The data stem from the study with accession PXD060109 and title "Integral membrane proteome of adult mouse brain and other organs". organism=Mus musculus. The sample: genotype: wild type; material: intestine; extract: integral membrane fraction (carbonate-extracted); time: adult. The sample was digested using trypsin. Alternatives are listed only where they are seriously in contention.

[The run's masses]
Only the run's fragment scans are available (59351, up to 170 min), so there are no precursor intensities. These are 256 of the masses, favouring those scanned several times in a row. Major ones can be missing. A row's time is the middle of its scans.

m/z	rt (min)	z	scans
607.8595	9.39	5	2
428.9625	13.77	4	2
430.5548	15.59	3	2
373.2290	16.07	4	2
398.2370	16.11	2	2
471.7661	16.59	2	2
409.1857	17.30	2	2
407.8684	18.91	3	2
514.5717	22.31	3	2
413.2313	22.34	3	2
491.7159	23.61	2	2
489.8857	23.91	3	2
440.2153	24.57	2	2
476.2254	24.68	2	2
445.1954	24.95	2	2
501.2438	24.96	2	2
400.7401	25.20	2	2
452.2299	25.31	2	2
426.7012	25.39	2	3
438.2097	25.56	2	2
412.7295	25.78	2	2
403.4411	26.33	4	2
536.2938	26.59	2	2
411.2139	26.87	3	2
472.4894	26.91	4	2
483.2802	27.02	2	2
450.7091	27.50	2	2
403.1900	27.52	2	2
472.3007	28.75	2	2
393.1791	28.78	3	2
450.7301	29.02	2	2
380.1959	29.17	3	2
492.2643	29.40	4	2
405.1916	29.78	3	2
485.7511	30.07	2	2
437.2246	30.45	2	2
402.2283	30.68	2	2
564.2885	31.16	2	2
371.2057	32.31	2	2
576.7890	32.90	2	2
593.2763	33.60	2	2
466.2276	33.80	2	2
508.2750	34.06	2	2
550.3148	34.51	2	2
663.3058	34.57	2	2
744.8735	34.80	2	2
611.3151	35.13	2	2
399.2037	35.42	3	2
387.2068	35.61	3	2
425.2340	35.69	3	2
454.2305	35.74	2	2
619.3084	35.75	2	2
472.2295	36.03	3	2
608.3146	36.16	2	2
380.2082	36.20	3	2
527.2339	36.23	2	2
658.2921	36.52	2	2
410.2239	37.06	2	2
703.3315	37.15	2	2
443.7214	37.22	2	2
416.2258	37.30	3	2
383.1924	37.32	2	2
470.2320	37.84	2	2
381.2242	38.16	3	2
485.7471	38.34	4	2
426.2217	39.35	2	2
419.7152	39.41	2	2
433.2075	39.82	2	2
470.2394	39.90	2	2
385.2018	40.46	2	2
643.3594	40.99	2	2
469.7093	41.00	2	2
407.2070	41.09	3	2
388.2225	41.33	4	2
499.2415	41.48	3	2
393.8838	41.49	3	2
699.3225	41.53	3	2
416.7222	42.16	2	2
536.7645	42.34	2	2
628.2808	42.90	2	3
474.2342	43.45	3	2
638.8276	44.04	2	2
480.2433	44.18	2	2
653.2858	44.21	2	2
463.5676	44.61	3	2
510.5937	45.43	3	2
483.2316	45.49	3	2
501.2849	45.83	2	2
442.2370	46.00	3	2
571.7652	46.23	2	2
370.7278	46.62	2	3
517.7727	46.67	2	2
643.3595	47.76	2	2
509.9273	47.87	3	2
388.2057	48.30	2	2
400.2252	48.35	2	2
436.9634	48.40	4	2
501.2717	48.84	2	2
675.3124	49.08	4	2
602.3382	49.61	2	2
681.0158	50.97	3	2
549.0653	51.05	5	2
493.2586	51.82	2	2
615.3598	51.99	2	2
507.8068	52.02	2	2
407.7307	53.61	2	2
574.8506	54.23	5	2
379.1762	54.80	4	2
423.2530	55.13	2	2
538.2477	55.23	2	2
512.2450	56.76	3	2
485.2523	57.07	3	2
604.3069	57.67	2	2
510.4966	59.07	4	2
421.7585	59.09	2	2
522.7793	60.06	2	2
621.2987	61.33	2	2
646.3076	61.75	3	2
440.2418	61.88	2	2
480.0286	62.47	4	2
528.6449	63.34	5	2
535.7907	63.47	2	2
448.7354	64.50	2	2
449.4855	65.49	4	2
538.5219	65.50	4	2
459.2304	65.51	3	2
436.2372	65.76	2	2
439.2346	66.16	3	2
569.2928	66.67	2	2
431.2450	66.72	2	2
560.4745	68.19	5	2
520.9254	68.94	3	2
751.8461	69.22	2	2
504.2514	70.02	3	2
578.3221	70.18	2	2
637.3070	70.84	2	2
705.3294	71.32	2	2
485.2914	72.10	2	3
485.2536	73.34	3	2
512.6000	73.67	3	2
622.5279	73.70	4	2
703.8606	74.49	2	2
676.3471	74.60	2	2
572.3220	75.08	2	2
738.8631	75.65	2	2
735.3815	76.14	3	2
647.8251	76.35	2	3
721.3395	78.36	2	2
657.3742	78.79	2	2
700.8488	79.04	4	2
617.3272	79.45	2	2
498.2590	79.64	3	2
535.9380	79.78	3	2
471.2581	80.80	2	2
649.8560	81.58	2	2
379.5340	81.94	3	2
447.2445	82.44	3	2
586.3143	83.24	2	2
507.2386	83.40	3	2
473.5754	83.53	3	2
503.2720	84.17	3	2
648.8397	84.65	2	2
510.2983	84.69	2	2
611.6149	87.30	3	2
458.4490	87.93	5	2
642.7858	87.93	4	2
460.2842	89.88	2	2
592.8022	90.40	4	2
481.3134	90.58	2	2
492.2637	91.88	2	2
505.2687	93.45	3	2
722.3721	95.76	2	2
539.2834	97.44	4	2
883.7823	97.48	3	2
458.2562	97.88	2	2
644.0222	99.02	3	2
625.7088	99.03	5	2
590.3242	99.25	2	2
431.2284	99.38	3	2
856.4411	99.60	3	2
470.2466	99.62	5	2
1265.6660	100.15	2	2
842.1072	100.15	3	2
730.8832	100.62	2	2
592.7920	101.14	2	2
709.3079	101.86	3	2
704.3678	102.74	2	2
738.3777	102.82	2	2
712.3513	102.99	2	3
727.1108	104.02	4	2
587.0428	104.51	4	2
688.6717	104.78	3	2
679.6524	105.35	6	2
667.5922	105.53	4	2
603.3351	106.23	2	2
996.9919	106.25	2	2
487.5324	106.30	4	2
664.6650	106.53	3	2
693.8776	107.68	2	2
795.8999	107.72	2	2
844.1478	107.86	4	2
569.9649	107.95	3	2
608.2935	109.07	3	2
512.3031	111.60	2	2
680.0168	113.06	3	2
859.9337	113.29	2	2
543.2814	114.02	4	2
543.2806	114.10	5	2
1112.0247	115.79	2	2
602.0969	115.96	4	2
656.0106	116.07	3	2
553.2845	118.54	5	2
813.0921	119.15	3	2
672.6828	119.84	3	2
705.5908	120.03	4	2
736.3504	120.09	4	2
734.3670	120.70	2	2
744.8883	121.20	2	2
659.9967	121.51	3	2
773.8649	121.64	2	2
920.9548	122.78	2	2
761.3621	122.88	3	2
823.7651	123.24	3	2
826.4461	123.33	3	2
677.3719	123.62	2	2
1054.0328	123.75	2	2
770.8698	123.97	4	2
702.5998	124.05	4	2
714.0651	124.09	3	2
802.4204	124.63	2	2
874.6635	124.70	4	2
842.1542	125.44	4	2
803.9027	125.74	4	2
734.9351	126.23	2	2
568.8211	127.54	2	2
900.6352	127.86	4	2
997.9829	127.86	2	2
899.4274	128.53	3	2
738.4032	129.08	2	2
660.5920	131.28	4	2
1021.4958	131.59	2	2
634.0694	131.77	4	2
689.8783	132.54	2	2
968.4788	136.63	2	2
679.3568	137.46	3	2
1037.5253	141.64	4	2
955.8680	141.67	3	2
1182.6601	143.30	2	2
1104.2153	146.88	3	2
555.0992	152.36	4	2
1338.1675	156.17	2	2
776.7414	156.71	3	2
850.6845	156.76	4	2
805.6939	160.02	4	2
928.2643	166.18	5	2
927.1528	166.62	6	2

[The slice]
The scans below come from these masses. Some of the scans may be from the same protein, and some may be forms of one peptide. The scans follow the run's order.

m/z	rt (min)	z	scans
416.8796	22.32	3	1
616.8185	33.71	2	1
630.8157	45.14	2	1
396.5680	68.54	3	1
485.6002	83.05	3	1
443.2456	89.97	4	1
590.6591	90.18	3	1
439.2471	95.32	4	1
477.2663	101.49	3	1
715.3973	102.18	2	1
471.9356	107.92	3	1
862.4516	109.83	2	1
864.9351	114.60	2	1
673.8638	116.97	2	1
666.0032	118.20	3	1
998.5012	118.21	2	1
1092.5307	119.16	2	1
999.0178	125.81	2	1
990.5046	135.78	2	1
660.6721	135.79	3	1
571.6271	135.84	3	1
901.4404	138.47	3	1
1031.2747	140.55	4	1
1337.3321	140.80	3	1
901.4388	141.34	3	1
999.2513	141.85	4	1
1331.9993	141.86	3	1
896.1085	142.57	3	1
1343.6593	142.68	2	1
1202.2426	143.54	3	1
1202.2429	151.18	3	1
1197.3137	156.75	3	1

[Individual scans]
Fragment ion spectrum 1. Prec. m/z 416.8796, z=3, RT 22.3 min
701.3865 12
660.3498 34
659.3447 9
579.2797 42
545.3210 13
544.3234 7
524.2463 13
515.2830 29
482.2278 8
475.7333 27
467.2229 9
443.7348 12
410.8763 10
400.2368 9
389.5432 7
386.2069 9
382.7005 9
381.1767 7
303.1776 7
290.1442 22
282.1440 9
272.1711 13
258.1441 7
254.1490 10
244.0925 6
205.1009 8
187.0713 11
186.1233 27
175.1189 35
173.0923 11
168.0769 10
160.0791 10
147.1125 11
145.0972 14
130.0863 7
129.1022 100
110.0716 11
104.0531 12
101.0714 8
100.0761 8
Peptide: QGLGEGKPTSM(ox)K (firm, 99%)
Labelled peaks: y1-H2O 129.1022 | y5 579.2797 | y5-CH4SO 515.2830 | y9 2+ 475.7333 | y5 2+ 290.1442 | b6-H2O 524.2463 | immonium M 104.0531 | y9-CH4SO 2+ 443.7348 | y1 147.1125 | b2-H2O 168.0769 | p-H2O 3+ 410.8763 | b5-H2O 467.2229 | b3-NH3 282.1440 | y7 2+ 382.7005 | a1 101.0714 | y4 482.2278 | y5-CH4SO 2+ 258.1441 | y1-NH3 130.0863 | y3 381.1767 | int. GEG 244.0925

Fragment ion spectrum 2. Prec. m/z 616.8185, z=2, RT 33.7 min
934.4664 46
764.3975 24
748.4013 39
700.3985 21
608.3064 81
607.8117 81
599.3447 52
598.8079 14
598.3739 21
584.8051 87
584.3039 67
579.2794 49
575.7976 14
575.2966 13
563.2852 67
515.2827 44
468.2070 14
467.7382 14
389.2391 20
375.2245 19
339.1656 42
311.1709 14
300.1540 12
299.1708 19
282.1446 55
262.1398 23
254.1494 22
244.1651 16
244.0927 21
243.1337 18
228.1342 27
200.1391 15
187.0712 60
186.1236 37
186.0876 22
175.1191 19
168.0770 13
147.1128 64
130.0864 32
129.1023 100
Relative to scan 1, this peptide measures about 15.99 Da lighter. The peaks in common include scan 1's y1. Shifted by that mass, divided by the ion's charge: scan 1's y5 to 563.2852, y9 2+ to 467.7382.
Peptide: QGLGEGKPTSMK (good, 90%)
Labelled peaks: y1-H2O 129.1023 | p-NH3 2+ 608.3064 | p-H2O 2+ 607.8117 | y5 563.2852 | y1 147.1128 | int. GE 187.0712 | b3-NH3 282.1446 | y9 934.4664 | b4-NH3 339.1656 | y7 748.4013 | int. GK 186.1236 | y1-NH3 130.0864 | int. GLG 228.1342 | b2 186.0876 | int. GEG 244.0927 | b3 299.1708 | y9 2+ 467.7382 | b5-NH3 468.2070 | b2-H2O 168.0770 | int. LGE 300.1540

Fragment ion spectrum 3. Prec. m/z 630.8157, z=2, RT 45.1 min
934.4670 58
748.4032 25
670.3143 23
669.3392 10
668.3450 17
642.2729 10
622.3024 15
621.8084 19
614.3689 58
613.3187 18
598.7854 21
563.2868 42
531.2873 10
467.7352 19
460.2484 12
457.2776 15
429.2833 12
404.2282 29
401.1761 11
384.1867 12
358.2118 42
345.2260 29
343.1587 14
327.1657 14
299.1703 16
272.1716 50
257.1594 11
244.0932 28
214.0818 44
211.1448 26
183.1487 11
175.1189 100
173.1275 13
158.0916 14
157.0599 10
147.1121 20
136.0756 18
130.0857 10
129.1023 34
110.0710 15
Compared with scan 2, the neutral mass is about 27.99 Da heavier. Recurring here: scan 2's y1, y5, y7, y9 and y9 2+. Shifted by that mass: scan 2's b2 to 214.0818, b3 to 327.1657.
Peptide: (fo)-QGLGEGKPTSMK (good, 90%)
Labelled peaks: y9 934.4670 | b2 214.0818 | y5 563.2868 | y1-H2O 129.1023 | int. GEG 244.0932 | y7 748.4032 | y1 147.1121 | p-H2O 2+ 621.8084 | y9 2+ 467.7352 | a3 299.1703 | p-NH3 2+ 622.3024 | b3 327.1657 | b4 384.1867 | y1-NH3 130.0857 | b1 157.0599

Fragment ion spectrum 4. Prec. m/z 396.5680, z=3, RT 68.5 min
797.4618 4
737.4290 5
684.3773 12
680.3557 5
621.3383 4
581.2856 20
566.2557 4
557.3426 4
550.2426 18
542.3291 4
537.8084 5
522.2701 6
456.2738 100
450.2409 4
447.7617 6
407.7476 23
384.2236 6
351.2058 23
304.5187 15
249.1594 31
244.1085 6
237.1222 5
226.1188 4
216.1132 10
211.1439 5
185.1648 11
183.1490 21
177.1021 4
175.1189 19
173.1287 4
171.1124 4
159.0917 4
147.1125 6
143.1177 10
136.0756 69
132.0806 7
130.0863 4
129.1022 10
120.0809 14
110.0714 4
Peptide: LYPIAGRLER (firm, 99%)
Labelled peaks: y8 2+ 456.2738 | immonium Y 136.0756 | a2 249.1594 | y6 2+ 351.2058 | y7 2+ 407.7476 | int. PI-CO 183.1490 | y1 175.1189 | y8 3+ 304.5187 | y6-NH3 684.3773 | y8-NH3 2+ 447.7617 | int. PI 211.1439 | y9 2+ 537.8084 | y7-NH3 797.4618

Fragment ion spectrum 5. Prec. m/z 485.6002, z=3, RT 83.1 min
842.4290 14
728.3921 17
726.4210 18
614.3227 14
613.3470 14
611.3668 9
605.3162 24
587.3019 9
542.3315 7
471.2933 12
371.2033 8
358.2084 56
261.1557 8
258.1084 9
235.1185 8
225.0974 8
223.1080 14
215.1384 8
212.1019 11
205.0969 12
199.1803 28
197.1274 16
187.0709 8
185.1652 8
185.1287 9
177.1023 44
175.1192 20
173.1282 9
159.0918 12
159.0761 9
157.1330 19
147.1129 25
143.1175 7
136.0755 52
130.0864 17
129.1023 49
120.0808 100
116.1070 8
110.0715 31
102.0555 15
Peptide: KLQDEIDAALPNK (firm, 99%)
Labelled peaks: y3 358.2084 | y1-H2O 129.1023 | y1 147.1129 | y1-NH3 130.0864 | y7 728.3921 | immonium E 102.0555 | b7 842.4290 | b5 614.3227 | y4 471.2933 | int. DAA 258.1084 | y2 261.1557 | y5 542.3315

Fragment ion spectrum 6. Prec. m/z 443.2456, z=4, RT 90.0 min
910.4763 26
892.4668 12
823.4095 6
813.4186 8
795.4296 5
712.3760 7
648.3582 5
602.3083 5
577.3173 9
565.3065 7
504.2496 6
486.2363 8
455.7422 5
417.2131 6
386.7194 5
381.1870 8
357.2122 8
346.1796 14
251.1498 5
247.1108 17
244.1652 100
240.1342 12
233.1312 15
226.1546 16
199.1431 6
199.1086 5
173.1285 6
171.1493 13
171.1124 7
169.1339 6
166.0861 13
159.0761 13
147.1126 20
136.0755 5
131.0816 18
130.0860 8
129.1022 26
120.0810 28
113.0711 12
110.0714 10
Peptide: GTVVM(ox)IPTFALHKDPK (good, 90%)
Labelled peaks: y2 244.1652 | immonium F 120.0810 | y1-H2O 129.1022 | y1 147.1126 | a2 131.0816 | int. VM(ox) 247.1108 | y2-H2O 226.1546 | int. VVM(ox) 346.1796 | int. VV-CO 171.1493 | b2 159.0761 | b3-H2O 240.1342 | immonium H 110.0714 | y10 2+ 577.3173 | y1-NH3 130.0860 | int. HKD 381.1870 | b4 357.2122 | b5-H2O 486.2363 | int. PT-CO 171.1124 | int. VV 199.1431 | int. PTFA 417.2131 | b5 504.2496 | int. PT 199.1086 | int. LH 251.1498

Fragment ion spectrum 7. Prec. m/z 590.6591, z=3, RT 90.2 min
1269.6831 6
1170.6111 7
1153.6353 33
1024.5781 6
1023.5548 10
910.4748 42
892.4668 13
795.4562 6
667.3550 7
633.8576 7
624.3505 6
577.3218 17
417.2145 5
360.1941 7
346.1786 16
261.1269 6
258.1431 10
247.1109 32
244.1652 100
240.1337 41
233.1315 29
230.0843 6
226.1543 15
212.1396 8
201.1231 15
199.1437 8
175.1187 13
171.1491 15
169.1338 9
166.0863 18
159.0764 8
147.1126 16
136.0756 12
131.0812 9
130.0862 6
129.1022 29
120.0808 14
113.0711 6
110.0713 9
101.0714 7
The same neutral mass as scan 6, at another charge and at about the same time. Shared peaks include scan 6's b2, y1, y2 and y10 2+.
Peptide: GTVVM(ox)IPTFALHKDPK (good, 90%)
Labelled peaks: y2 244.1652 | b3-H2O 240.1337 | y10 1153.6353 | int. VM(ox) 247.1109 | y1-H2O 129.1022 | int. M(ox)I-CO 233.1315 | y10 2+ 577.3218 | int. VVM(ox) 346.1786 | y1 147.1126 | int. TV 201.1231 | y2-H2O 226.1543 | int. VV-CO 171.1491 | immonium F 120.0808 | b3 258.1431 | immonium H 110.0713 | a2 131.0812 | int. VV 199.1437 | b2 159.0764 | int. VM(ox)I 360.1941 | int. PTFALH 667.3550 | y11 2+ 633.8576 | int. M(ox)I 261.1269 | y1-NH3 130.0862 | y5 624.3505 | int. PTFA 417.2145

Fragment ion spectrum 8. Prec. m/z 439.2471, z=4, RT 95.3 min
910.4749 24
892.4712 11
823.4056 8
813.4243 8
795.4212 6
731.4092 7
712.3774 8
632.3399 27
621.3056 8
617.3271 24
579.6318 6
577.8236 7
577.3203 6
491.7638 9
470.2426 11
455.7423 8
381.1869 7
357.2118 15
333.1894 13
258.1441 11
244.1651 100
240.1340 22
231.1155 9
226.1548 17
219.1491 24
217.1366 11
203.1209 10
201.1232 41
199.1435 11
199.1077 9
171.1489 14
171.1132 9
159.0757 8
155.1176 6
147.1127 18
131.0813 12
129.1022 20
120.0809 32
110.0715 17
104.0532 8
Compared with scan 6, this peptide measures about 15.99 Da lighter. Shared peaks include scan 6's b2, b4, y1, y2 and y10 2+.
Peptide: GTVVMIPTFALHKDPK (good, 90%)
Labelled peaks: y2 244.1651 | int. TV 201.1232 | immonium F 120.0809 | b3-H2O 240.1340 | y1-H2O 129.1022 | y1 147.1127 | immonium H 110.0715 | y2-H2O 226.1548 | b4 357.2118 | int. VV-CO 171.1489 | a2 131.0813 | int. VV 199.1435 | b5-H2O 470.2426 | b3 258.1441 | int. VM-CO 203.1209 | int. VM 231.1155 | int. PT 199.1077 | int. PT-CO 171.1132 | immonium M 104.0532 | b2 159.0757 | int. HKD 381.1869 | y10 2+ 13C 577.8236 | y10 2+ 577.3203 | b15-H2O 2+ 795.4212

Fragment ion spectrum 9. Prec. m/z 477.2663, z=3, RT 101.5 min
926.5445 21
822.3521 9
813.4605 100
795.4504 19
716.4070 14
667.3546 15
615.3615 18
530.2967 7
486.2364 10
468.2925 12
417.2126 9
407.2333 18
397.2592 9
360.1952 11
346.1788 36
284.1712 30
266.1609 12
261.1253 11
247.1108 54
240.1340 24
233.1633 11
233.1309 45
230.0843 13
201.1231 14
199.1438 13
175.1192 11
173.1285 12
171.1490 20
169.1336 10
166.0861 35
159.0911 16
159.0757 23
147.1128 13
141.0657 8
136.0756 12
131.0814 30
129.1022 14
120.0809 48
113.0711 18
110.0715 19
Against scan 6, the neutral mass is about 340.18 Da lighter. Shared peaks include that scan's b2 and y1. Moved by the same mass, divided by the ion's charge: scan 6's y10 2+ to 407.2333 (y7 2+ here).
Peptide: GTVVM(ox)IPTFALHK (firm, 99%)
Labelled peaks: y7 813.4605 | int. VM(ox) 247.1108 | immonium F 120.0809 | int. M(ox)I-CO 233.1309 | int. VVM(ox) 346.1788 | a2 131.0814 | y2 284.1712 | b3-H2O 240.1340 | b2 159.0757 | y8 926.5445 | int. VV-CO 171.1490 | immonium H 110.0715 | y7-H2O 795.4504 | y5 615.3615 | y7 2+ 407.2333 | int. PTFALH 667.3546 | int. TV 201.1231 | y1-H2O 129.1022 | y6 716.4070 | int. VV 199.1438 | y1 147.1128 | int. TV-CO 173.1285 | y4 468.2925 | y2-H2O 266.1609 | int. VM(ox)I 360.1952 | int. M(ox)I 261.1253 | b5-H2O 486.2364 | int. PTFA 417.2126 | y3 397.2592 | b2-H2O 141.0657 | int. PTFAL 530.2967

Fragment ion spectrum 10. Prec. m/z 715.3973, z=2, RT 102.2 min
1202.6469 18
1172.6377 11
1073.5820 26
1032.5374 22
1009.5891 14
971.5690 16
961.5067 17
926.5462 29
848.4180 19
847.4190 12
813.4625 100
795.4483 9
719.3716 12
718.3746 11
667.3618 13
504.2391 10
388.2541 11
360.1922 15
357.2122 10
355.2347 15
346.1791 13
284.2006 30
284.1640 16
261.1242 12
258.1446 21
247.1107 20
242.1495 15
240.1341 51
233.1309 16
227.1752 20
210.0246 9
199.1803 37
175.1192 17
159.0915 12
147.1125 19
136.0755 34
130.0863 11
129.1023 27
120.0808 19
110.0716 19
The same neutral mass as scan 9, in a different charge state. Recurring here: that scan's y1, y7 and y8.
Peptide: GTVVM(ox)IPTFALHK (good, 90%)
Labelled peaks: y7 813.4625 | b3-H2O 240.1341 | y8 926.5462 | y1-H2O 129.1023 | y9 1073.5820 | b3 258.1446 | int. VM(ox) 247.1107 | immonium H 110.0716 | y1 147.1125 | immonium F 120.0808 | int. M(ox)I-CO 233.1309 | int. VM(ox)I 360.1922 | int. VVM(ox) 346.1791 | int. M(ox)I 261.1242 | y10 1172.6377 | y1-NH3 130.0863 | b4 357.2122 | y7-H2O 795.4483

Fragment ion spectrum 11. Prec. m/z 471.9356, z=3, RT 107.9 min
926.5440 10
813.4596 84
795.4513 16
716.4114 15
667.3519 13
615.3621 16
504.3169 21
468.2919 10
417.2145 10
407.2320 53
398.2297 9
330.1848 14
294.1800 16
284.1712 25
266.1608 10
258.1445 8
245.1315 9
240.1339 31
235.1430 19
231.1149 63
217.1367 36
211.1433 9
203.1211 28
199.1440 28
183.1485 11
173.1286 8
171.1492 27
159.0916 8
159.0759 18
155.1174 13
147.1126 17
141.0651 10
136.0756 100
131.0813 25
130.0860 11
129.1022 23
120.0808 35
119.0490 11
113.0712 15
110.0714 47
Against scan 9, the neutral mass is about 15.99 Da lighter. Recurring here: scan 9's y1, y2, y4, y5, y6, y7, y7 2+ and y8.
Peptide: GTVVMIPTFALHK (firm, 99%)
Labelled peaks: y7 813.4596 | int. VM 231.1149 | y7 2+ 407.2320 | immonium H 110.0714 | int. MI-CO 217.1367 | immonium F 120.0808 | b3-H2O 240.1339 | int. VV 199.1440 | int. VM-CO 203.1211 | int. VV-CO 171.1492 | a2 131.0813 | y2 284.1712 | y1-H2O 129.1022 | b2 159.0759 | y1 147.1126 | y7-H2O 795.4513 | y5 615.3621 | y6 716.4114 | int. VVM 330.1848 | int. PTFALH 667.3519 | y1-NH3 130.0860 | int. IP-CO 183.1485 | y8 926.5440 | y4 468.2919 | y2-H2O 266.1608 | b2-H2O 141.0651 | int. PTFA 417.2145 | int. MI 245.1315 | int. IP 211.1433 | y7-H2O 2+ 398.2297 | b3 258.1445

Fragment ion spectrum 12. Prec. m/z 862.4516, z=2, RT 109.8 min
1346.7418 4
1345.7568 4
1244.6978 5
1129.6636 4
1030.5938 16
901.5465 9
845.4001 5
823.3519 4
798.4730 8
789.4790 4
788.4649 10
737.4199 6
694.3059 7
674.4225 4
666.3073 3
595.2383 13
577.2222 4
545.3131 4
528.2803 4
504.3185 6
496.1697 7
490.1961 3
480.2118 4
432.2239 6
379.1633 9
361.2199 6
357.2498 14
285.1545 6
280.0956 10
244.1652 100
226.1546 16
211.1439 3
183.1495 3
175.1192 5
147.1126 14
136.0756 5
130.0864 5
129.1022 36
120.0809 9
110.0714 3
Peptide: VC(triox)KTDVEINGLFIPK (good, 90%)
Labelled peaks: y2 244.1652 | y1-H2O 129.1022 | y2-H2O 226.1546 | y9 1030.5938 | y3 357.2498 | y1 147.1126 | b5 595.2383 | y7 788.4649 | int. C(triox)K 280.0956 | immonium F 120.0809 | b3 379.1633 | y8 901.5465 | int. C(triox)KTD 496.1697 | b6 694.3059 | int. NGLF 432.2239 | int. ING 285.1545 | y13 2+ 737.4199 | y4 504.3185 | y11 1244.6978 | y1-NH3 130.0864 | b4 480.2118 | y10 1129.6636 | y6 674.4225 | b7 823.3519 | b5-H2O 577.2222 | int. IP 211.1439 | int. IP-CO 183.1495 | a6 666.3073

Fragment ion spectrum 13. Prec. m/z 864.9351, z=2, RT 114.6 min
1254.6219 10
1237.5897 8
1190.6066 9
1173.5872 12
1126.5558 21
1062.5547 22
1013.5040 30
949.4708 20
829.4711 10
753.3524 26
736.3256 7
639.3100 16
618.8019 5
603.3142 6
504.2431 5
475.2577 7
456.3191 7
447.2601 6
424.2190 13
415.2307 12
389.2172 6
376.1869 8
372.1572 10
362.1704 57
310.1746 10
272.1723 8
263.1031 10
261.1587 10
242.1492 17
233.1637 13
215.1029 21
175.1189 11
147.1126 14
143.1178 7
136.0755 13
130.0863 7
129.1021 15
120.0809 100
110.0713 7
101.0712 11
Peptide: VDFLQLM(ox)INSQNYK (firm, 99%)
Labelled peaks: immonium F 120.0809 | b3 362.1704 | y6 753.3524 | y9-CH4SO 1062.5547 | b2 215.1029 | y9 1126.5558 | y8-CH4SO 949.4708 | int. LQ 242.1492 | y5 639.3100 | y1-H2O 129.1021 | y1 147.1126 | immonium Y 136.0755 | y3 424.2190 | int. FL-CO 233.1637 | immonium Q 101.0712 | y10 1254.6219 | y2 310.1746 | int. FL 261.1587 | int. DF 263.1031 | y10-NH3 1237.5897 | int. DFL 376.1869 | b4 475.2577 | y1-NH3 130.0863 | y6-NH3 736.3256 | b5 603.3142 | a4 447.2601 | int. FLQ 389.2172 | int. DFLQ 504.2431 | y10-H2O 2+ 618.8019

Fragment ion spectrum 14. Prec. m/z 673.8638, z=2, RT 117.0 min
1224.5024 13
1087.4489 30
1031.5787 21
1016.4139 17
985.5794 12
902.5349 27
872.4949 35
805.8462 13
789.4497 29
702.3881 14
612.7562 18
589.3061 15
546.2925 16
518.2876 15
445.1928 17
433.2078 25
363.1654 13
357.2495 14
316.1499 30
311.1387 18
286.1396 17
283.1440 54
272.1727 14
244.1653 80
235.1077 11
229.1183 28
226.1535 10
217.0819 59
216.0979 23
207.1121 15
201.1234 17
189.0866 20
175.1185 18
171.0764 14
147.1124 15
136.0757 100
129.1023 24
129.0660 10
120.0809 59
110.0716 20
Against scan 12, the neutral mass is about 377.18 Da lighter. Recurring here: that scan's y1, y2 and y3.
Peptide: TDVEIN(deam)GLFIPK (good, 90%)
Labelled peaks: y2 244.1653 | b2 217.0819 | immonium F 120.0809 | b3 316.1499 | y7 789.4497 | y8 902.5349 | int. N(deam)GLF 433.2078 | y1-H2O 129.1023 | y9 1031.5787 | a2 189.0866 | b4 445.1928 | int. IN(deam)G 286.1396 | y1 147.1124 | y3 357.2495 | y2-H2O 226.1535

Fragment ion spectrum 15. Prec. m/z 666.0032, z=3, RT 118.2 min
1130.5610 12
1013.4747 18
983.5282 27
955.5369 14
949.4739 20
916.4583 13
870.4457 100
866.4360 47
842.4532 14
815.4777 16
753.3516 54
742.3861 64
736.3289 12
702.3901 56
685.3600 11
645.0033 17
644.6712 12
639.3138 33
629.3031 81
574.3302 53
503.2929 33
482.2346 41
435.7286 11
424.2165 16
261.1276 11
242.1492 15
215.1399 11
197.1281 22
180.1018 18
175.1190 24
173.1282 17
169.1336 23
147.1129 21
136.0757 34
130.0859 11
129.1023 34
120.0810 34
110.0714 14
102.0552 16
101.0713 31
Against scan 13, this peptide measures about 267.13 Da heavier. Shared peaks include that scan's y1, y3, y5 and y6. Shifted by that mass: that scan's b2 to 482.2346 (b4 here), b3 to 629.3031 (b5 here), b4 to 742.3861 (b6 here), b5 to 870.4457 (b7 here).
Peptide: (pyro)-QRVDFLQLM(ox)INSQNYK (firm, 99%)
Labelled peaks: b7 870.4457 | b5 629.3031 | b6 742.3861 | y6 753.3516 | y7 866.4360 | b4 482.2346 | immonium F 120.0810 | immonium Y 136.0757 | y1-H2O 129.1023 | y5 639.3138 | immonium Q 101.0713 | b8 983.5282 | y1 147.1129 | y8-CH4SO 949.4739 | y8 1013.4747 | p-CH4SO 3+ 13C 645.0033 | y3 424.2165 | int. LQ 242.1492 | a8 955.5369 | a7 842.4532 | b9 1130.5610 | y6-NH3 736.3289 | p-CH4SO 3+ 644.6712 | int. LM(ox) 261.1276 | y1-NH3 130.0859 | b7 2+ 435.7286

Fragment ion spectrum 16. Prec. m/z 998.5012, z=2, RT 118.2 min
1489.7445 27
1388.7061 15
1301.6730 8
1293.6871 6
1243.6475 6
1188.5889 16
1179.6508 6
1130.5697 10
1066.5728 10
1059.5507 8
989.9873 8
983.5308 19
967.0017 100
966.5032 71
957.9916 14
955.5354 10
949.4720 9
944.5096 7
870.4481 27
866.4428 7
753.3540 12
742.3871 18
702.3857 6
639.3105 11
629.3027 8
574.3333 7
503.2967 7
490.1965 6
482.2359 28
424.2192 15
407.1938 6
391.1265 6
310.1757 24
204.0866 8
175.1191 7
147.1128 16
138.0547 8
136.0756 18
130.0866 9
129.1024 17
Same neutral mass as scan 15, at another charge and at about the same time. Recurring here: scan 15's b7, b8, b9, y1, y3, y5, y6 and y7.
Peptide: (pyro)-QRVDFLQLM(ox)INSQNYK (firm, 99%)
Labelled peaks: b8-NH3 966.5032 | b4 482.2359 | b7 870.4481 | y2 310.1757 | b8 983.5308 | immonium Y 136.0756 | b6 742.3871 | y1-H2O 129.1024 | y1 147.1128 | y3 424.2192 | y6 753.3540 | y5 639.3105 | b9 1130.5697 | a8 955.5354 | b9-CH4SO 1066.5728 | y8-CH4SO 949.4720 | y1-NH3 130.0866 | b5 629.3027 | p-NH3 2+ 989.9873 | y7 866.4428 | b11-CH4SO 1293.6871 | b10 1243.6475 | y3-NH3 407.1938 | b10-CH4SO 1179.6508
Looks chimeric with: SSM(ox)SVTSLEDELQASIQR, 2+, precursor 998.98. Ions: y1 175.1191 | y4 503.2967 | y5 574.3333 | y6 702.3857 | y8 944.5096 | y10 1188.5889 | y11 1301.6730 | y12 1388.7061 | y13 1489.7445

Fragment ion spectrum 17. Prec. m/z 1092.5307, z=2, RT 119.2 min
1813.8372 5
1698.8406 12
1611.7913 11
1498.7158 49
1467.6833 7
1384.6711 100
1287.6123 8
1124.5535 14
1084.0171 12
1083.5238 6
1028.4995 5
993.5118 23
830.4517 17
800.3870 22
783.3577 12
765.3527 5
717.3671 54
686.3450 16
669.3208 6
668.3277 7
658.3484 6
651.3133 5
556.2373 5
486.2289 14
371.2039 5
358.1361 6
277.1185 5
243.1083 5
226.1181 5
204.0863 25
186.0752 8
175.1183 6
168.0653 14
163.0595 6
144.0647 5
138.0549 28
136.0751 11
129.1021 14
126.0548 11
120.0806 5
Peptide: KNQDSINPYMYLPFGSGPR (firm, 99%)
Labelled peaks: y12 1384.6711 | y7 717.3671 | y13 1498.7158 | y9 993.5118 | b7 800.3870 | y8 830.4517 | b6 686.3450 | b4 486.2289 | y10 1124.5535 | b7-NH3 783.3577 | p-NH3 2+ 1084.0171 | y15 1698.8406 | immonium Y 136.0751 | y14 1611.7913 | y11 1287.6123 | b12 1467.6833 | b6-H2O 668.3277 | b6-NH3 669.3208 | a6 658.3484 | p-H2O 2+ 1083.5238 | y1 175.1183 | int. NQD 358.1361 | immonium F 120.0806 | b2-NH3 226.1181 | y16 1813.8372 | int. NQ 243.1083 | b3 371.2039 | b5-NH3 556.2373

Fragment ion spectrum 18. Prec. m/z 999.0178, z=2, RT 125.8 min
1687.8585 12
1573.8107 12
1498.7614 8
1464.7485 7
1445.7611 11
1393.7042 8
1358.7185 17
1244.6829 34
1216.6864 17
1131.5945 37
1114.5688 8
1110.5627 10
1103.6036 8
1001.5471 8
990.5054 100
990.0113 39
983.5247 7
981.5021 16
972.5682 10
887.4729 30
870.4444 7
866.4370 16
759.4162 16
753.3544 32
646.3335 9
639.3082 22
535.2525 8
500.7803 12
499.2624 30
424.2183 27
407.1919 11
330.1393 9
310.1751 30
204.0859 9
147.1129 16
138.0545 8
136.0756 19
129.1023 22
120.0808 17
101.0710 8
Against scan 16, the neutral mass is about 1.03 Da heavier. Shared peaks include that scan's y1, y2, y3, y5, y6 and y7. Shifted by that mass: scan 16's b9 to 1131.5945, b10 to 1244.6829.
Peptide: QRVDFLQLMINSQNYK (firm, 99%)
Labelled peaks: p-NH3 2+ 990.5054 | p-H2O 2+ 990.0113 | b9 1131.5945 | b10 1244.6829 | y6 753.3544 | b4 499.2624 | b7 887.4729 | y2 310.1751 | y3 424.2183 | y5 639.3082 | y1-H2O 129.1023 | immonium Y 136.0756 | immonium F 120.0808 | b11 1358.7185 | a10 1216.6864 | y1 147.1129 | b6 759.4162 | y7 866.4370 | b13 1573.8107 | b8 2+ 500.7803 | b14 1687.8585 | b12 1445.7611 | y3-NH3 407.1919 | y9 1110.5627 | b5 646.3335 | int. NSQ 330.1393 | y4-NH3 535.2525 | b9-NH3 1114.5688 | a9 1103.6036 | y12 1498.7614 | a1 101.0710 | b8-NH3 983.5247 | b7-NH3 870.4444

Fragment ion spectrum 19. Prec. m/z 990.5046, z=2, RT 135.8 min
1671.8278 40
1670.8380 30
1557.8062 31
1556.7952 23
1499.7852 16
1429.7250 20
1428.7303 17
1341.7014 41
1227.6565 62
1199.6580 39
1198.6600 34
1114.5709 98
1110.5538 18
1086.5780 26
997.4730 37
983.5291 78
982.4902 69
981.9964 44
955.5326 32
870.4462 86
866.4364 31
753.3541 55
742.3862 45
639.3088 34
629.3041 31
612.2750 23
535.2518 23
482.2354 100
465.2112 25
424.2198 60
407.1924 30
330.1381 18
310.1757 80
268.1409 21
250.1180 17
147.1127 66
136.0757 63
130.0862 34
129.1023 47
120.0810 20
Compared with scan 15, the neutral mass is about 15.99 Da lighter. The peaks in common include that scan's b6, b7, b8, y1, y3, y5, y6 and y7. Moved by the same mass: scan 15's b9 to 1114.5709, y8 to 997.4730.
Peptide: (pyro)-QRVDFLQLMINSQNYK (firm, 99%)
Labelled peaks: b4 482.2354 | b9 1114.5709 | b7 870.4462 | y2 310.1757 | b8 983.5291 | p-NH3 2+ 13C 982.4902 | y1 147.1127 | immonium Y 136.0757 | b10 1227.6565 | y3 424.2198 | y6 753.3541 | y1-H2O 129.1023 | b6 742.3862 | p-NH3 2+ 981.9964 | b11 1341.7014 | b14 13C 1671.8278 | a10 1199.6580 | y8 997.4730 | y1-NH3 130.0862 | y5 639.3088 | a8 955.5326 | b5 629.3041 | b13 13C 1557.8062 | y7 866.4364 | y3-NH3 407.1924 | b14 1670.8380 | a9 1086.5780 | b4-NH3 465.2112 | b13 1556.7952 | b5-NH3 612.2750 | y4-NH3 535.2518 | b2 268.1409 | immonium F 120.0810 | b12 13C 1429.7250 | int. NSQ 330.1381 | y9 1110.5538 | b12 1428.7303

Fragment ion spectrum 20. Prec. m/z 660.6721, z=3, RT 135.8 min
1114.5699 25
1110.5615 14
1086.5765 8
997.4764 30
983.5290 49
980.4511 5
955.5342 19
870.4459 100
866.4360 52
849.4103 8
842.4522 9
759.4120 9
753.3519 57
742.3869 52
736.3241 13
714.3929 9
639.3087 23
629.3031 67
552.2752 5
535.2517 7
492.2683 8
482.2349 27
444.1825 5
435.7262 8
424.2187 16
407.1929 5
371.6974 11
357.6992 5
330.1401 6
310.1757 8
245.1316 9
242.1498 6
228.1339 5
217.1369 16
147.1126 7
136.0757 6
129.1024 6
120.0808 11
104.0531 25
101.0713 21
Same neutral mass as scan 19, at another charge and at about the same time. Recurring here: that scan's y1, y2, y3, y5, y6, y7, y8 and y9.
Peptide: (pyro)-QRVDFLQLMINSQNYK (firm, 99%)
Labelled peaks: b7 870.4459 | b5 629.3031 | y6 753.3519 | b6 742.3869 | y7 866.4360 | b8 983.5290 | y8 997.4764 | b4 482.2349 | b9 1114.5699 | immonium M 104.0531 | y5 639.3087 | immonium Q 101.0713 | a8 955.5342 | int. LM-CO 217.1369 | y3 424.2187 | y9 1110.5615 | y6-NH3 736.3241 | b6 2+ 371.6974 | immonium F 120.0808 | a7 842.4522 | a6 714.3929 | int. LM 245.1316 | y7-NH3 849.4103 | a9 1086.5765 | b8 2+ 492.2683 | y2 310.1757 | b7 2+ 435.7262 | y1 147.1126 | y4-NH3 535.2517 | y1-H2O 129.1024 | int. NSQ 330.1401 | immonium Y 136.0757 | int. LQ 242.1498 | y8-NH3 980.4511 | y4 552.2752 | int. NSQN 444.1825 | y3-NH3 407.1929 | int. IN 228.1339

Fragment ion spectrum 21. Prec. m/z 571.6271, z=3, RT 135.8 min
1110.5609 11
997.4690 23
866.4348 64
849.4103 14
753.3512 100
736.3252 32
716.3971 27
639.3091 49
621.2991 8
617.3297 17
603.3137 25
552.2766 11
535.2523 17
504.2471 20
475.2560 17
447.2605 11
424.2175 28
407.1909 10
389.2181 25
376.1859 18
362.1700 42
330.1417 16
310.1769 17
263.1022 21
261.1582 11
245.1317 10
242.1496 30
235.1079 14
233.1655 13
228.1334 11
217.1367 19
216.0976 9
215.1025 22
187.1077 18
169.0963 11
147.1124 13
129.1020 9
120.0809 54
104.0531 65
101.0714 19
Relative to scan 13, this peptide measures about 16.00 Da lighter. Recurring here: that scan's b3, b4, b5, y1, y2, y3, y5 and y6. Shifted by that mass: that scan's y9 to 1110.5609.
Peptide: VDFLQLMINSQNYK (firm, 99%)
Labelled peaks: y6 753.3512 | immonium M 104.0531 | y7 866.4348 | immonium F 120.0809 | y5 639.3091 | b3 362.1700 | y6-NH3 736.3252 | int. LQ 242.1496 | y3 424.2175 | b6 716.3971 | b5 603.3137 | int. FLQ 389.2181 | y8 997.4690 | b2 215.1025 | int. DF 263.1022 | int. DFLQ 504.2471 | int. LM-CO 217.1367 | immonium Q 101.0714 | a2 187.1077 | int. DFL 376.1859 | b4 475.2560 | y2 310.1769 | y4-NH3 535.2523 | int. NSQ 330.1417 | y7-NH3 849.4103 | int. DF-CO 235.1079 | y1 147.1124 | int. FL-CO 233.1655 | y9 1110.5609 | int. IN 228.1334 | a4 447.2605 | int. FL 261.1582 | y4 552.2766 | y3-NH3 407.1909 | int. LM 245.1317 | int. SQ 216.0976 | y1-H2O 129.1020 | y5-H2O 621.2991

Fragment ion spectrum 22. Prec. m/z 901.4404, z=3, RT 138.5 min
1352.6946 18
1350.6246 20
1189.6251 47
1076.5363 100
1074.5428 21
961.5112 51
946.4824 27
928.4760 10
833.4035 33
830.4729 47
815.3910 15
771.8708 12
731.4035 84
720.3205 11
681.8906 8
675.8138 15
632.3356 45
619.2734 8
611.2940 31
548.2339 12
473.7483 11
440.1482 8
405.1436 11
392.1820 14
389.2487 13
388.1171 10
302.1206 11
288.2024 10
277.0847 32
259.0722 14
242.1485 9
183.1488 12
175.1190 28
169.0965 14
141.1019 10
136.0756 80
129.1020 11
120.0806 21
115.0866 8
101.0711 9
Peptide: APATYDTLLQM(ox)EYLDMVVNETLR (firm, 98%)
Labelled peaks: y9 1076.5363 | y6 731.4035 | immonium Y 136.0756 | y8 961.5112 | y7 830.4729 | y10 1189.6251 | y5 632.3356 | b8 833.4035 | int. M(ox)E 277.0847 | y1 175.1190 | b9 946.4824 | b10 1074.5428 | b12 1350.6246 | y11 1352.6946 | b8-H2O 815.3910 | int. YLD 392.1820 | int. M(ox)E-H2O 259.0722 | b2 169.0965 | y3 389.2487 | int. PATYD 548.2339 | int. QM(ox)E 405.1436 | b7 720.3205 | b9-H2O 928.4760 | a2 141.1019 | y2 288.2024 | immonium Q 101.0711 | int. LQ 242.1485 | b6 619.2734 | int. M(ox)EY 440.1482

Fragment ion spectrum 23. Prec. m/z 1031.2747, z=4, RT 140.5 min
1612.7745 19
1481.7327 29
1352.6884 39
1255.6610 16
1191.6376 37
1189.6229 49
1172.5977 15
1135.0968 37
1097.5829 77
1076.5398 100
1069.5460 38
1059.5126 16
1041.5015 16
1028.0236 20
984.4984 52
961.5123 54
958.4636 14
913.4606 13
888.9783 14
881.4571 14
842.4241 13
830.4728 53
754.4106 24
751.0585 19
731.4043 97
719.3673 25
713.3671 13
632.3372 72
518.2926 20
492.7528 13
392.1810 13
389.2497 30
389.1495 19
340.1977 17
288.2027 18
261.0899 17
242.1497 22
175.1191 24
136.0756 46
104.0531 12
Compared with scan 22, the neutral mass is about 1419.77 Da heavier. Shared peaks include that scan's y3, y5, y6, y7, y8, y9, y10 and y11.
Peptide: KLQDEIDAALPNKAPATYDTLLQMEYLDMVVNETLR (firm, 99%)
Labelled peaks: y9 1076.5398 | y6 731.4043 | b10 1097.5829 | y5 632.3372 | y8 961.5123 | y7 830.4728 | b9 984.4984 | y10 1189.6229 | immonium Y 136.0756 | y11 1352.6884 | b20-H2O 2+ 1069.5460 | b21 2+ 1135.0968 | b22 2+ 1191.6376 | y3 389.2497 | y12 1481.7327 | b20 3+ 719.3673 | b14 2+ 754.4106 | y1 175.1191 | int. LQ 242.1497 | b19 2+ 1028.0236 | y4 518.2926 | y13 1612.7745 | int. QME 389.1495 | y2 288.2027 | int. ME 261.0899 | int. PNK 340.1977 | b23 2+ 1255.6610 | y9-NH3 1059.5126 | y10-NH3 1172.5977 | b17 2+ 888.9783 | b9 2+ 492.7528 | int. YLD 392.1810 | b8 913.4606 | b7 842.4241 | immonium M 104.0531

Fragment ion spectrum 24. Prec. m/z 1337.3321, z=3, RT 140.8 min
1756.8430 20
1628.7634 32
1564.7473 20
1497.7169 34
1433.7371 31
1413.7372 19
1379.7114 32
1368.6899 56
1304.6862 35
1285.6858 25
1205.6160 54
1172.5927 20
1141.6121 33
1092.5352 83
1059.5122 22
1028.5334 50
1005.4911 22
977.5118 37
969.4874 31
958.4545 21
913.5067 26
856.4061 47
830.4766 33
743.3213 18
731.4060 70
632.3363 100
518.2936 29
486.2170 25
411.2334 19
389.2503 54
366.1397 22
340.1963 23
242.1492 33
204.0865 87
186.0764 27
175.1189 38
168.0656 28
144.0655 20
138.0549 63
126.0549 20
Compared with scan 22, the neutral mass is about 1307.68 Da heavier. Recurring here: that scan's y1, y3, y5, y6 and y7.
Peptide: LQDEIDAALPNKAPATYDTLLQMEYLDM(ox)VVNETLR (firm, 99%)
Labelled peaks: y5 632.3363 | y9 1092.5352 | y6 731.4060 | y11 1368.6899 | y3 389.2503 | y10 1205.6160 | y9-CH4SO 1028.5334 | b8 856.4061 | y1 175.1189 | y8 977.5118 | y11-CH4SO 1304.6862 | y12 1497.7169 | y7 830.4766 | b2 242.1492 | b13 1379.7114 | y13 1628.7634 | b9 969.4874 | y4 518.2936 | y8-CH4SO 913.5067 | b4 486.2170 | int. PNK 340.1963 | b19-H2O 2+ 1005.4911 | y14 1756.8430 | int. PNKA 411.2334

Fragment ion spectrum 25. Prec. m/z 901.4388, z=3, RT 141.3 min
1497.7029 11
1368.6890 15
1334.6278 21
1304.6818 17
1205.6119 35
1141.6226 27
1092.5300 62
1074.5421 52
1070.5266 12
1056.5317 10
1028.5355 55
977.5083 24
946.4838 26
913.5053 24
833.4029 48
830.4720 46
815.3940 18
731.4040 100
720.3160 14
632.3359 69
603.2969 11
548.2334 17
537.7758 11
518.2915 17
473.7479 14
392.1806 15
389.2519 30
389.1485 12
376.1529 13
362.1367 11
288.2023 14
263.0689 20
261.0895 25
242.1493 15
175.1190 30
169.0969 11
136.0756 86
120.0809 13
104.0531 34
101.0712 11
Same precursor as scan 22, but 3 min later. A modification may sit on another residue here, which would move the fragments between the two sites. Recurring here: that scan's b9, b10, y1, y2, y3, y5, y6 and y7.
Peptide: APATYDTLLQMEYLDM(ox)VVNETLR (firm, 99%)
Labelled peaks: y6 731.4040 | immonium Y 136.0756 | y5 632.3359 | y9 1092.5300 | y9-CH4SO 1028.5355 | b10 1074.5421 | b8 833.4029 | y7 830.4720 | y10 1205.6119 | immonium M 104.0531 | y1 175.1190 | y3 389.2519 | y10-CH4SO 1141.6226 | b9 946.4838 | int. ME 261.0895 | y8-CH4SO 913.5053 | y8 977.5083 | b12 1334.6278 | int. DM(ox) 263.0689 | b8-H2O 815.3940 | y11-CH4SO 1304.6818 | y4 518.2915 | int. PATYD 548.2334 | int. LQ 242.1493 | y11 1368.6890 | int. YLD 392.1806 | y2 288.2023 | b7 720.3160 | int. LDM(ox) 376.1529 | int. QME 389.1485 | immonium Q 101.0712 | b2 169.0969 | int. DM(ox)V 362.1367 | b13 1497.7029 | b10-H2O 1056.5317

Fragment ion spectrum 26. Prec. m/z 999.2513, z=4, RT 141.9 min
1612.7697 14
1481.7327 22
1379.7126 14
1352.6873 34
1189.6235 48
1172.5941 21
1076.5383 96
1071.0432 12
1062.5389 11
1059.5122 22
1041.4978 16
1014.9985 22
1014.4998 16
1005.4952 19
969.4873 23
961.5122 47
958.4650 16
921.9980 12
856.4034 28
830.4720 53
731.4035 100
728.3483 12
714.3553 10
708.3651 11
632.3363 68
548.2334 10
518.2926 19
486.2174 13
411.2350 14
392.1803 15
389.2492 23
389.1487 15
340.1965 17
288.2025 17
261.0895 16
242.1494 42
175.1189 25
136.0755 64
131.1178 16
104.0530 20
Against scan 24, this peptide measures about 16.00 Da lighter. The peaks in common include that scan's b9, b13, y1, y3, y4, y5, y6 and y7. Moved by the same mass: scan 24's y8 to 961.5122, y9 to 1076.5383, y10 to 1189.6235, y11 to 1352.6873, y12 to 1481.7327.
Peptide: LQDEIDAALPNKAPATYDTLLQMEYLDMVVNETLR (firm, 99%)
Labelled peaks: y6 731.4035 | y9 1076.5383 | y5 632.3363 | immonium Y 136.0755 | y7 830.4720 | y10 1189.6235 | y8 961.5122 | b2 242.1494 | y11 1352.6873 | b8 856.4034 | y1 175.1189 | b9 969.4873 | y3 389.2492 | b19 2+ 13C 1014.9985 | y9-NH3 1059.5122 | y12 1481.7327 | y10-NH3 1172.5941 | immonium M 104.0530 | y4 518.2926 | b19-H2O 2+ 1005.4952 | y2 288.2025 | int. PNK 340.1965 | b19 2+ 1014.4998 | int. ME 261.0895 | int. QME 389.1487 | int. YLD 392.1803 | b13 1379.7126 | y13 1612.7697 | int. PNKA 411.2350 | b4 486.2174 | b20 2+ 1071.0432 | int. PATYD 548.2334

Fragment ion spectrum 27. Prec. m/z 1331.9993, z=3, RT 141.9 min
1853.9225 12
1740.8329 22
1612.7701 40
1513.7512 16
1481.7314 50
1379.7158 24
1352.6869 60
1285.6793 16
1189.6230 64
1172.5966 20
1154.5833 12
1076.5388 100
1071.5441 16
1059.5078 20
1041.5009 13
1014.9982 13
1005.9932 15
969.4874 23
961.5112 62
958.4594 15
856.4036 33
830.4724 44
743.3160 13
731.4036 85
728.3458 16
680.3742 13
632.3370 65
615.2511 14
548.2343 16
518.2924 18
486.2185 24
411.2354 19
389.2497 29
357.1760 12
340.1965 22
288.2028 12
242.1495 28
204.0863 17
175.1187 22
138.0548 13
The same neutral mass as scan 26, in a different charge state and at about the same time. Shared peaks include scan 26's y6, y7, y8, y9, y10, y11, y12 and y13.
Peptide: LQDEIDAALPNKAPATYDTLLQMEYLDMVVNETLR (firm, 99%)
Labelled peaks: y9 1076.5388 | y6 731.4036 | y5 632.3370 | y10 1189.6230 | y8 961.5112 | y11 1352.6869 | y12 1481.7314 | y7 830.4724 | y13 1612.7701 | b8 856.4036 | y3 389.2497 | b2 242.1495 | b4 486.2185 | b13 1379.7158 | b9 969.4874 | y14 1740.8329 | y1 175.1187 | int. PNK 340.1965 | y10-NH3 1172.5966 | y9-NH3 1059.5078 | int. PNKA 411.2354 | y4 518.2924 | int. PATYD 548.2343 | b19-NH3 2+ 1005.9932 | y15 1853.9225 | y2 288.2028 | b3 357.1760

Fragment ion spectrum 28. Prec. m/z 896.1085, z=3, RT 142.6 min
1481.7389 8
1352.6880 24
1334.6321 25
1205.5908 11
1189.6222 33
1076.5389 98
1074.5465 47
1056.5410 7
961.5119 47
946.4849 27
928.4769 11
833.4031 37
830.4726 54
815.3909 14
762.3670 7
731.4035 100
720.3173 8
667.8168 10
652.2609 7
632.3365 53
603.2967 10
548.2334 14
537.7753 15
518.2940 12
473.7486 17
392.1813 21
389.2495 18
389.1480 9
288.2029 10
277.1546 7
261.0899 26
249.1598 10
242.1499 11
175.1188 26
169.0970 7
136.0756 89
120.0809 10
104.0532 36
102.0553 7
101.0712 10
Relative to scan 25, the neutral mass is about 15.99 Da lighter. The peaks in common include scan 25's b12, y1, y2, y3, y4, y5, y6 and y7. Shifted by that mass: that scan's y8 to 961.5119, y9 to 1076.5389, y10 to 1189.6222, y11 to 1352.6880.
Peptide: APATYDTLLQMEYLDMVVNETLR (firm, 98%)
Labelled peaks: y6 731.4035 | y9 1076.5389 | immonium Y 136.0756 | y7 830.4726 | y5 632.3365 | y8 961.5119 | b10 1074.5465 | b8 833.4031 | immonium M 104.0532 | y10 1189.6222 | b9 946.4849 | int. ME 261.0899 | y1 175.1188 | b12 1334.6321 | y11 1352.6880 | int. YLD 392.1813 | y3 389.2495 | b8-H2O 815.3909 | int. PATYD 548.2334 | y4 518.2940 | b11 1205.5908 | int. LQ 242.1499 | b9-H2O 928.4769 | y2 288.2029 | int. YL-CO 249.1598 | immonium Q 101.0712 | int. QME 389.1480 | y12 1481.7389 | b7 720.3173 | immonium E 102.0553 | int. YL 277.1546 | b10-H2O 1056.5410 | b2 169.0970

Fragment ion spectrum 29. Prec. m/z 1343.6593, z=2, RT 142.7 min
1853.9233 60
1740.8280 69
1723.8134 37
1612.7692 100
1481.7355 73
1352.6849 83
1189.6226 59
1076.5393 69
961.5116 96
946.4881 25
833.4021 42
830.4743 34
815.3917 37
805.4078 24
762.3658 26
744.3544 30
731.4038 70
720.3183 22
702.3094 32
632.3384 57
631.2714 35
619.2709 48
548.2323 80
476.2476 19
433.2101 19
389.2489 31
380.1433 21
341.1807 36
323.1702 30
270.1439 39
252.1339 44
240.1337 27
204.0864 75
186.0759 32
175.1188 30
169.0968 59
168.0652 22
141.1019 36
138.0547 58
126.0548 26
The same neutral mass as scan 28, in a different charge state and at about the same time. Shared peaks include that scan's y5, y6, y7, y8, y9, y10, y11 and y12.
Peptide: APATYDTLLQMEYLDMVVNETLR (firm, 99%)
Labelled peaks: y13 1612.7692 | y8 961.5116 | y11 1352.6849 | int. PATYD 548.2323 | y12 1481.7355 | y6 731.4038 | y14 1740.8280 | y9 1076.5393 | y15 1853.9233 | b2 169.0968 | y10 1189.6226 | y5 632.3384 | b6 619.2709 | int. PAT-H2O 252.1339 | b8 833.4021 | int. PAT 270.1439 | y14-NH3 1723.8134 | b8-H2O 815.3917 | b4 341.1807 | a2 141.1019 | y7 830.4743 | b7-H2O 702.3094 | y3 389.2489 | y1 175.1188 | b4-H2O 323.1702 | b3 240.1337 | b9 946.4881 | a8 805.4078 | b7 720.3183 | int. TYD 380.1433 | int. PATY 433.2101

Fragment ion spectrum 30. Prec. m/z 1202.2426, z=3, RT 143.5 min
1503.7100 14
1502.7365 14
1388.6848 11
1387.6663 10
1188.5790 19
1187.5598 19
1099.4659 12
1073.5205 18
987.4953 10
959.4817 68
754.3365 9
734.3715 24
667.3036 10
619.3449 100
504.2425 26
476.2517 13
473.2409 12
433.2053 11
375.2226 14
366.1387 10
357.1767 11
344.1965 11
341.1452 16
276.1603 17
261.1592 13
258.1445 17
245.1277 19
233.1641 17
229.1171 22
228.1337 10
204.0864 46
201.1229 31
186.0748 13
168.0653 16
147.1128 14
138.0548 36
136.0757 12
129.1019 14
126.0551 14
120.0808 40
Peptide: DIFGAYSMDVITATSFGVNIDSLNNPQDPFVEK (firm, 99%)
Labelled peaks: y5 619.3449 | y8 959.4817 | immonium F 120.0808 | a2 201.1229 | b5 504.2425 | y6 734.3715 | b2 229.1171 | y22-NH3 2+ 1188.5790 | y10 1187.5598 | int. PF 245.1277 | y9 1073.5205 | y2-H2O 258.1445 | int. IF-CO 233.1641 | y2 276.1603 | int. PQD 341.1452 | y3 375.2226 | y1-H2O 129.1019 | y1 147.1128 | int. IF 261.1592 | a5 476.2517 | immonium Y 136.0757 | b10 1099.4659 | int. PFV 344.1965 | b4 433.2053 | b6 667.3036 | int. NI 228.1337 | y12 1387.6663 | b7 754.3365

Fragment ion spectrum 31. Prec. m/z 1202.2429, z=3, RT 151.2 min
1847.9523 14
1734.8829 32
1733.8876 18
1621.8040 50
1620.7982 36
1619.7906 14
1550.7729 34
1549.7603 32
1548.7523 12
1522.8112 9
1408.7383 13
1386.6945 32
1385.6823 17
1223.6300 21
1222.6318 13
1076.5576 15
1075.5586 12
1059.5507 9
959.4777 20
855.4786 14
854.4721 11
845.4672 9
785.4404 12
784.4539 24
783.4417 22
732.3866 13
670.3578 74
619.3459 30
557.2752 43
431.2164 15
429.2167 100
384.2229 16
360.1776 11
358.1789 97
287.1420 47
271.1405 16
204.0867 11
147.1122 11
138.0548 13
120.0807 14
Same precursor as scan 30, but 8 min later. Recurring here: scan 30's y1, y5 and y8.
Peptide: DIFGAYSMDVITATSFGVNIDSLNNPQDPFVEK (tentative, 60%) or none of these (tentative, 40%)
Labelled peaks: b3-H2O 358.1789 | y5 619.3459 | y8 959.4777 | immonium F 120.0807 | y1 147.1122

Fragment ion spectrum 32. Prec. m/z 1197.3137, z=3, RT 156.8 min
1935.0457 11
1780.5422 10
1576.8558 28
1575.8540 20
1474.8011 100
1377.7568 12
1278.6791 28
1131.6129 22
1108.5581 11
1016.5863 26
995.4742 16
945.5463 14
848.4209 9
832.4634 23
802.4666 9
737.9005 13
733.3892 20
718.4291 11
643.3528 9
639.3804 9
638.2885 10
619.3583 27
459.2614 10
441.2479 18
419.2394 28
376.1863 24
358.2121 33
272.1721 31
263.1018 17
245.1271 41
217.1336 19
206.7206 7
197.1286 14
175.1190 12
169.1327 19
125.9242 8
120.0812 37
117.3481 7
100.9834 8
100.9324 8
Peptide: FDIFDPLFLSVTLFPFLTPVFDALNVSLFPR isolated at M+2 (firm, 99%)
Labelled peaks: y13 1474.8011 | int. FP 245.1271 | immonium F 120.0812 | int. PLF 358.2121 | y2 272.1721 | y14 13C 1576.8558 | y11 1278.6791 | y3 419.2394 | y5 619.3583 | y9 1016.5863 | b3 376.1863 | y7 832.4634 | y10 1131.6129 | y14 1575.8540 | int. PV-CO 169.1327 | int. FP-CO 217.1336 | b2 263.1018 | b8 995.4742 | int. PV 197.1286 | y8 945.5463 | y13 2+ 737.9005 | y12 1377.7568 | y1 175.1190 | y6 718.4291 | b9 1108.5581 | int. TLFP 459.2614 | b5 638.2885 | b7 848.4209

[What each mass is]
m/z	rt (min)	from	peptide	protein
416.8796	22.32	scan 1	QGLGEGKPTSM(ox)K	Cyp3a13
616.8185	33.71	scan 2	QGLGEGKPTSMK	Cyp3a13
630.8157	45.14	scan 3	(fo)-QGLGEGKPTSMK	Cyp3a13
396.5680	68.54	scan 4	LYPIAGRLER	Cyp3a13
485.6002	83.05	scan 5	KLQDEIDAALPNK	Cyp3a13
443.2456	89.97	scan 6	GTVVM(ox)IPTFALHKDPK	Cyp3a13
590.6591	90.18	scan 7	GTVVM(ox)IPTFALHKDPK	Cyp3a13
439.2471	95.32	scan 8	GTVVMIPTFALHKDPK	Cyp3a13
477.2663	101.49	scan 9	GTVVM(ox)IPTFALHK	Cyp3a13
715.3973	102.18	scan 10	GTVVM(ox)IPTFALHK	Cyp3a13
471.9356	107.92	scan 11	GTVVMIPTFALHK	Cyp3a13
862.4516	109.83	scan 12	VC(triox)KTDVEINGLFIPK	Cyp3a13
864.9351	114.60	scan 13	VDFLQLM(ox)INSQNYK	Cyp3a13
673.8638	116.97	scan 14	TDVEIN(deam)GLFIPK	Cyp3a13
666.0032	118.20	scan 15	(pyro)-QRVDFLQLM(ox)INSQNYK	Cyp3a13
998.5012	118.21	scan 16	(pyro)-QRVDFLQLM(ox)INSQNYK	Cyp3a13
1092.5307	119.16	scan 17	KNQDSINPYMYLPFGSGPR	Cyp3a13
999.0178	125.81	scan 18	QRVDFLQLMINSQNYK	Cyp3a13
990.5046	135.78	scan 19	(pyro)-QRVDFLQLMINSQNYK	Cyp3a13
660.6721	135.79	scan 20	(pyro)-QRVDFLQLMINSQNYK	Cyp3a13
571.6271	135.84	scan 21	VDFLQLMINSQNYK	Cyp3a13
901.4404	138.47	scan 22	APATYDTLLQM(ox)EYLDMVVNETLR	Cyp3a13
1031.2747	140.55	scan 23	KLQDEIDAALPNKAPATYDTLLQMEYLDMVVNETLR	Cyp3a13
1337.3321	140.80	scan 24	LQDEIDAALPNKAPATYDTLLQMEYLDM(ox)VVNETLR	Cyp3a13
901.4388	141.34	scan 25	APATYDTLLQMEYLDM(ox)VVNETLR	Cyp3a13
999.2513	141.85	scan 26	LQDEIDAALPNKAPATYDTLLQMEYLDMVVNETLR	Cyp3a13
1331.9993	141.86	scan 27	LQDEIDAALPNKAPATYDTLLQMEYLDMVVNETLR	Cyp3a13
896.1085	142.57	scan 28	APATYDTLLQMEYLDMVVNETLR	Cyp3a13
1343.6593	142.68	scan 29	APATYDTLLQMEYLDMVVNETLR	Cyp3a13
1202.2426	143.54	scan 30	DIFGAYSMDVITATSFGVNIDSLNNPQDPFVEK	Cyp3a13
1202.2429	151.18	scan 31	DIFGAYSMDVITATSFGVNIDSLNNPQDPFVEK (uncertain)	Cyp3a13, if the peptide is right
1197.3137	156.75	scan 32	FDIFDPLFLSVTLFPFLTPVFDALNVSLFPR isolated at M+2	Cyp3a13

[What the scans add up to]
- Scans 1, 2, 3, 4, 5, 6, 7, 8, 9, 10, 11, 12, 13, 14, 15, 16, 17, 18, 19, 20, 21, 22, 23, 24, 25, 26, 27, 28, 29, 30 and 32: 15 peptides of Cytochrome P450 3A13 (Cyp3a13, Q64464). These scans cover residues 162-206, 213-243, 267-282, 330-406 and 422-440 of its 503 residues. Scan 31 may belong here too.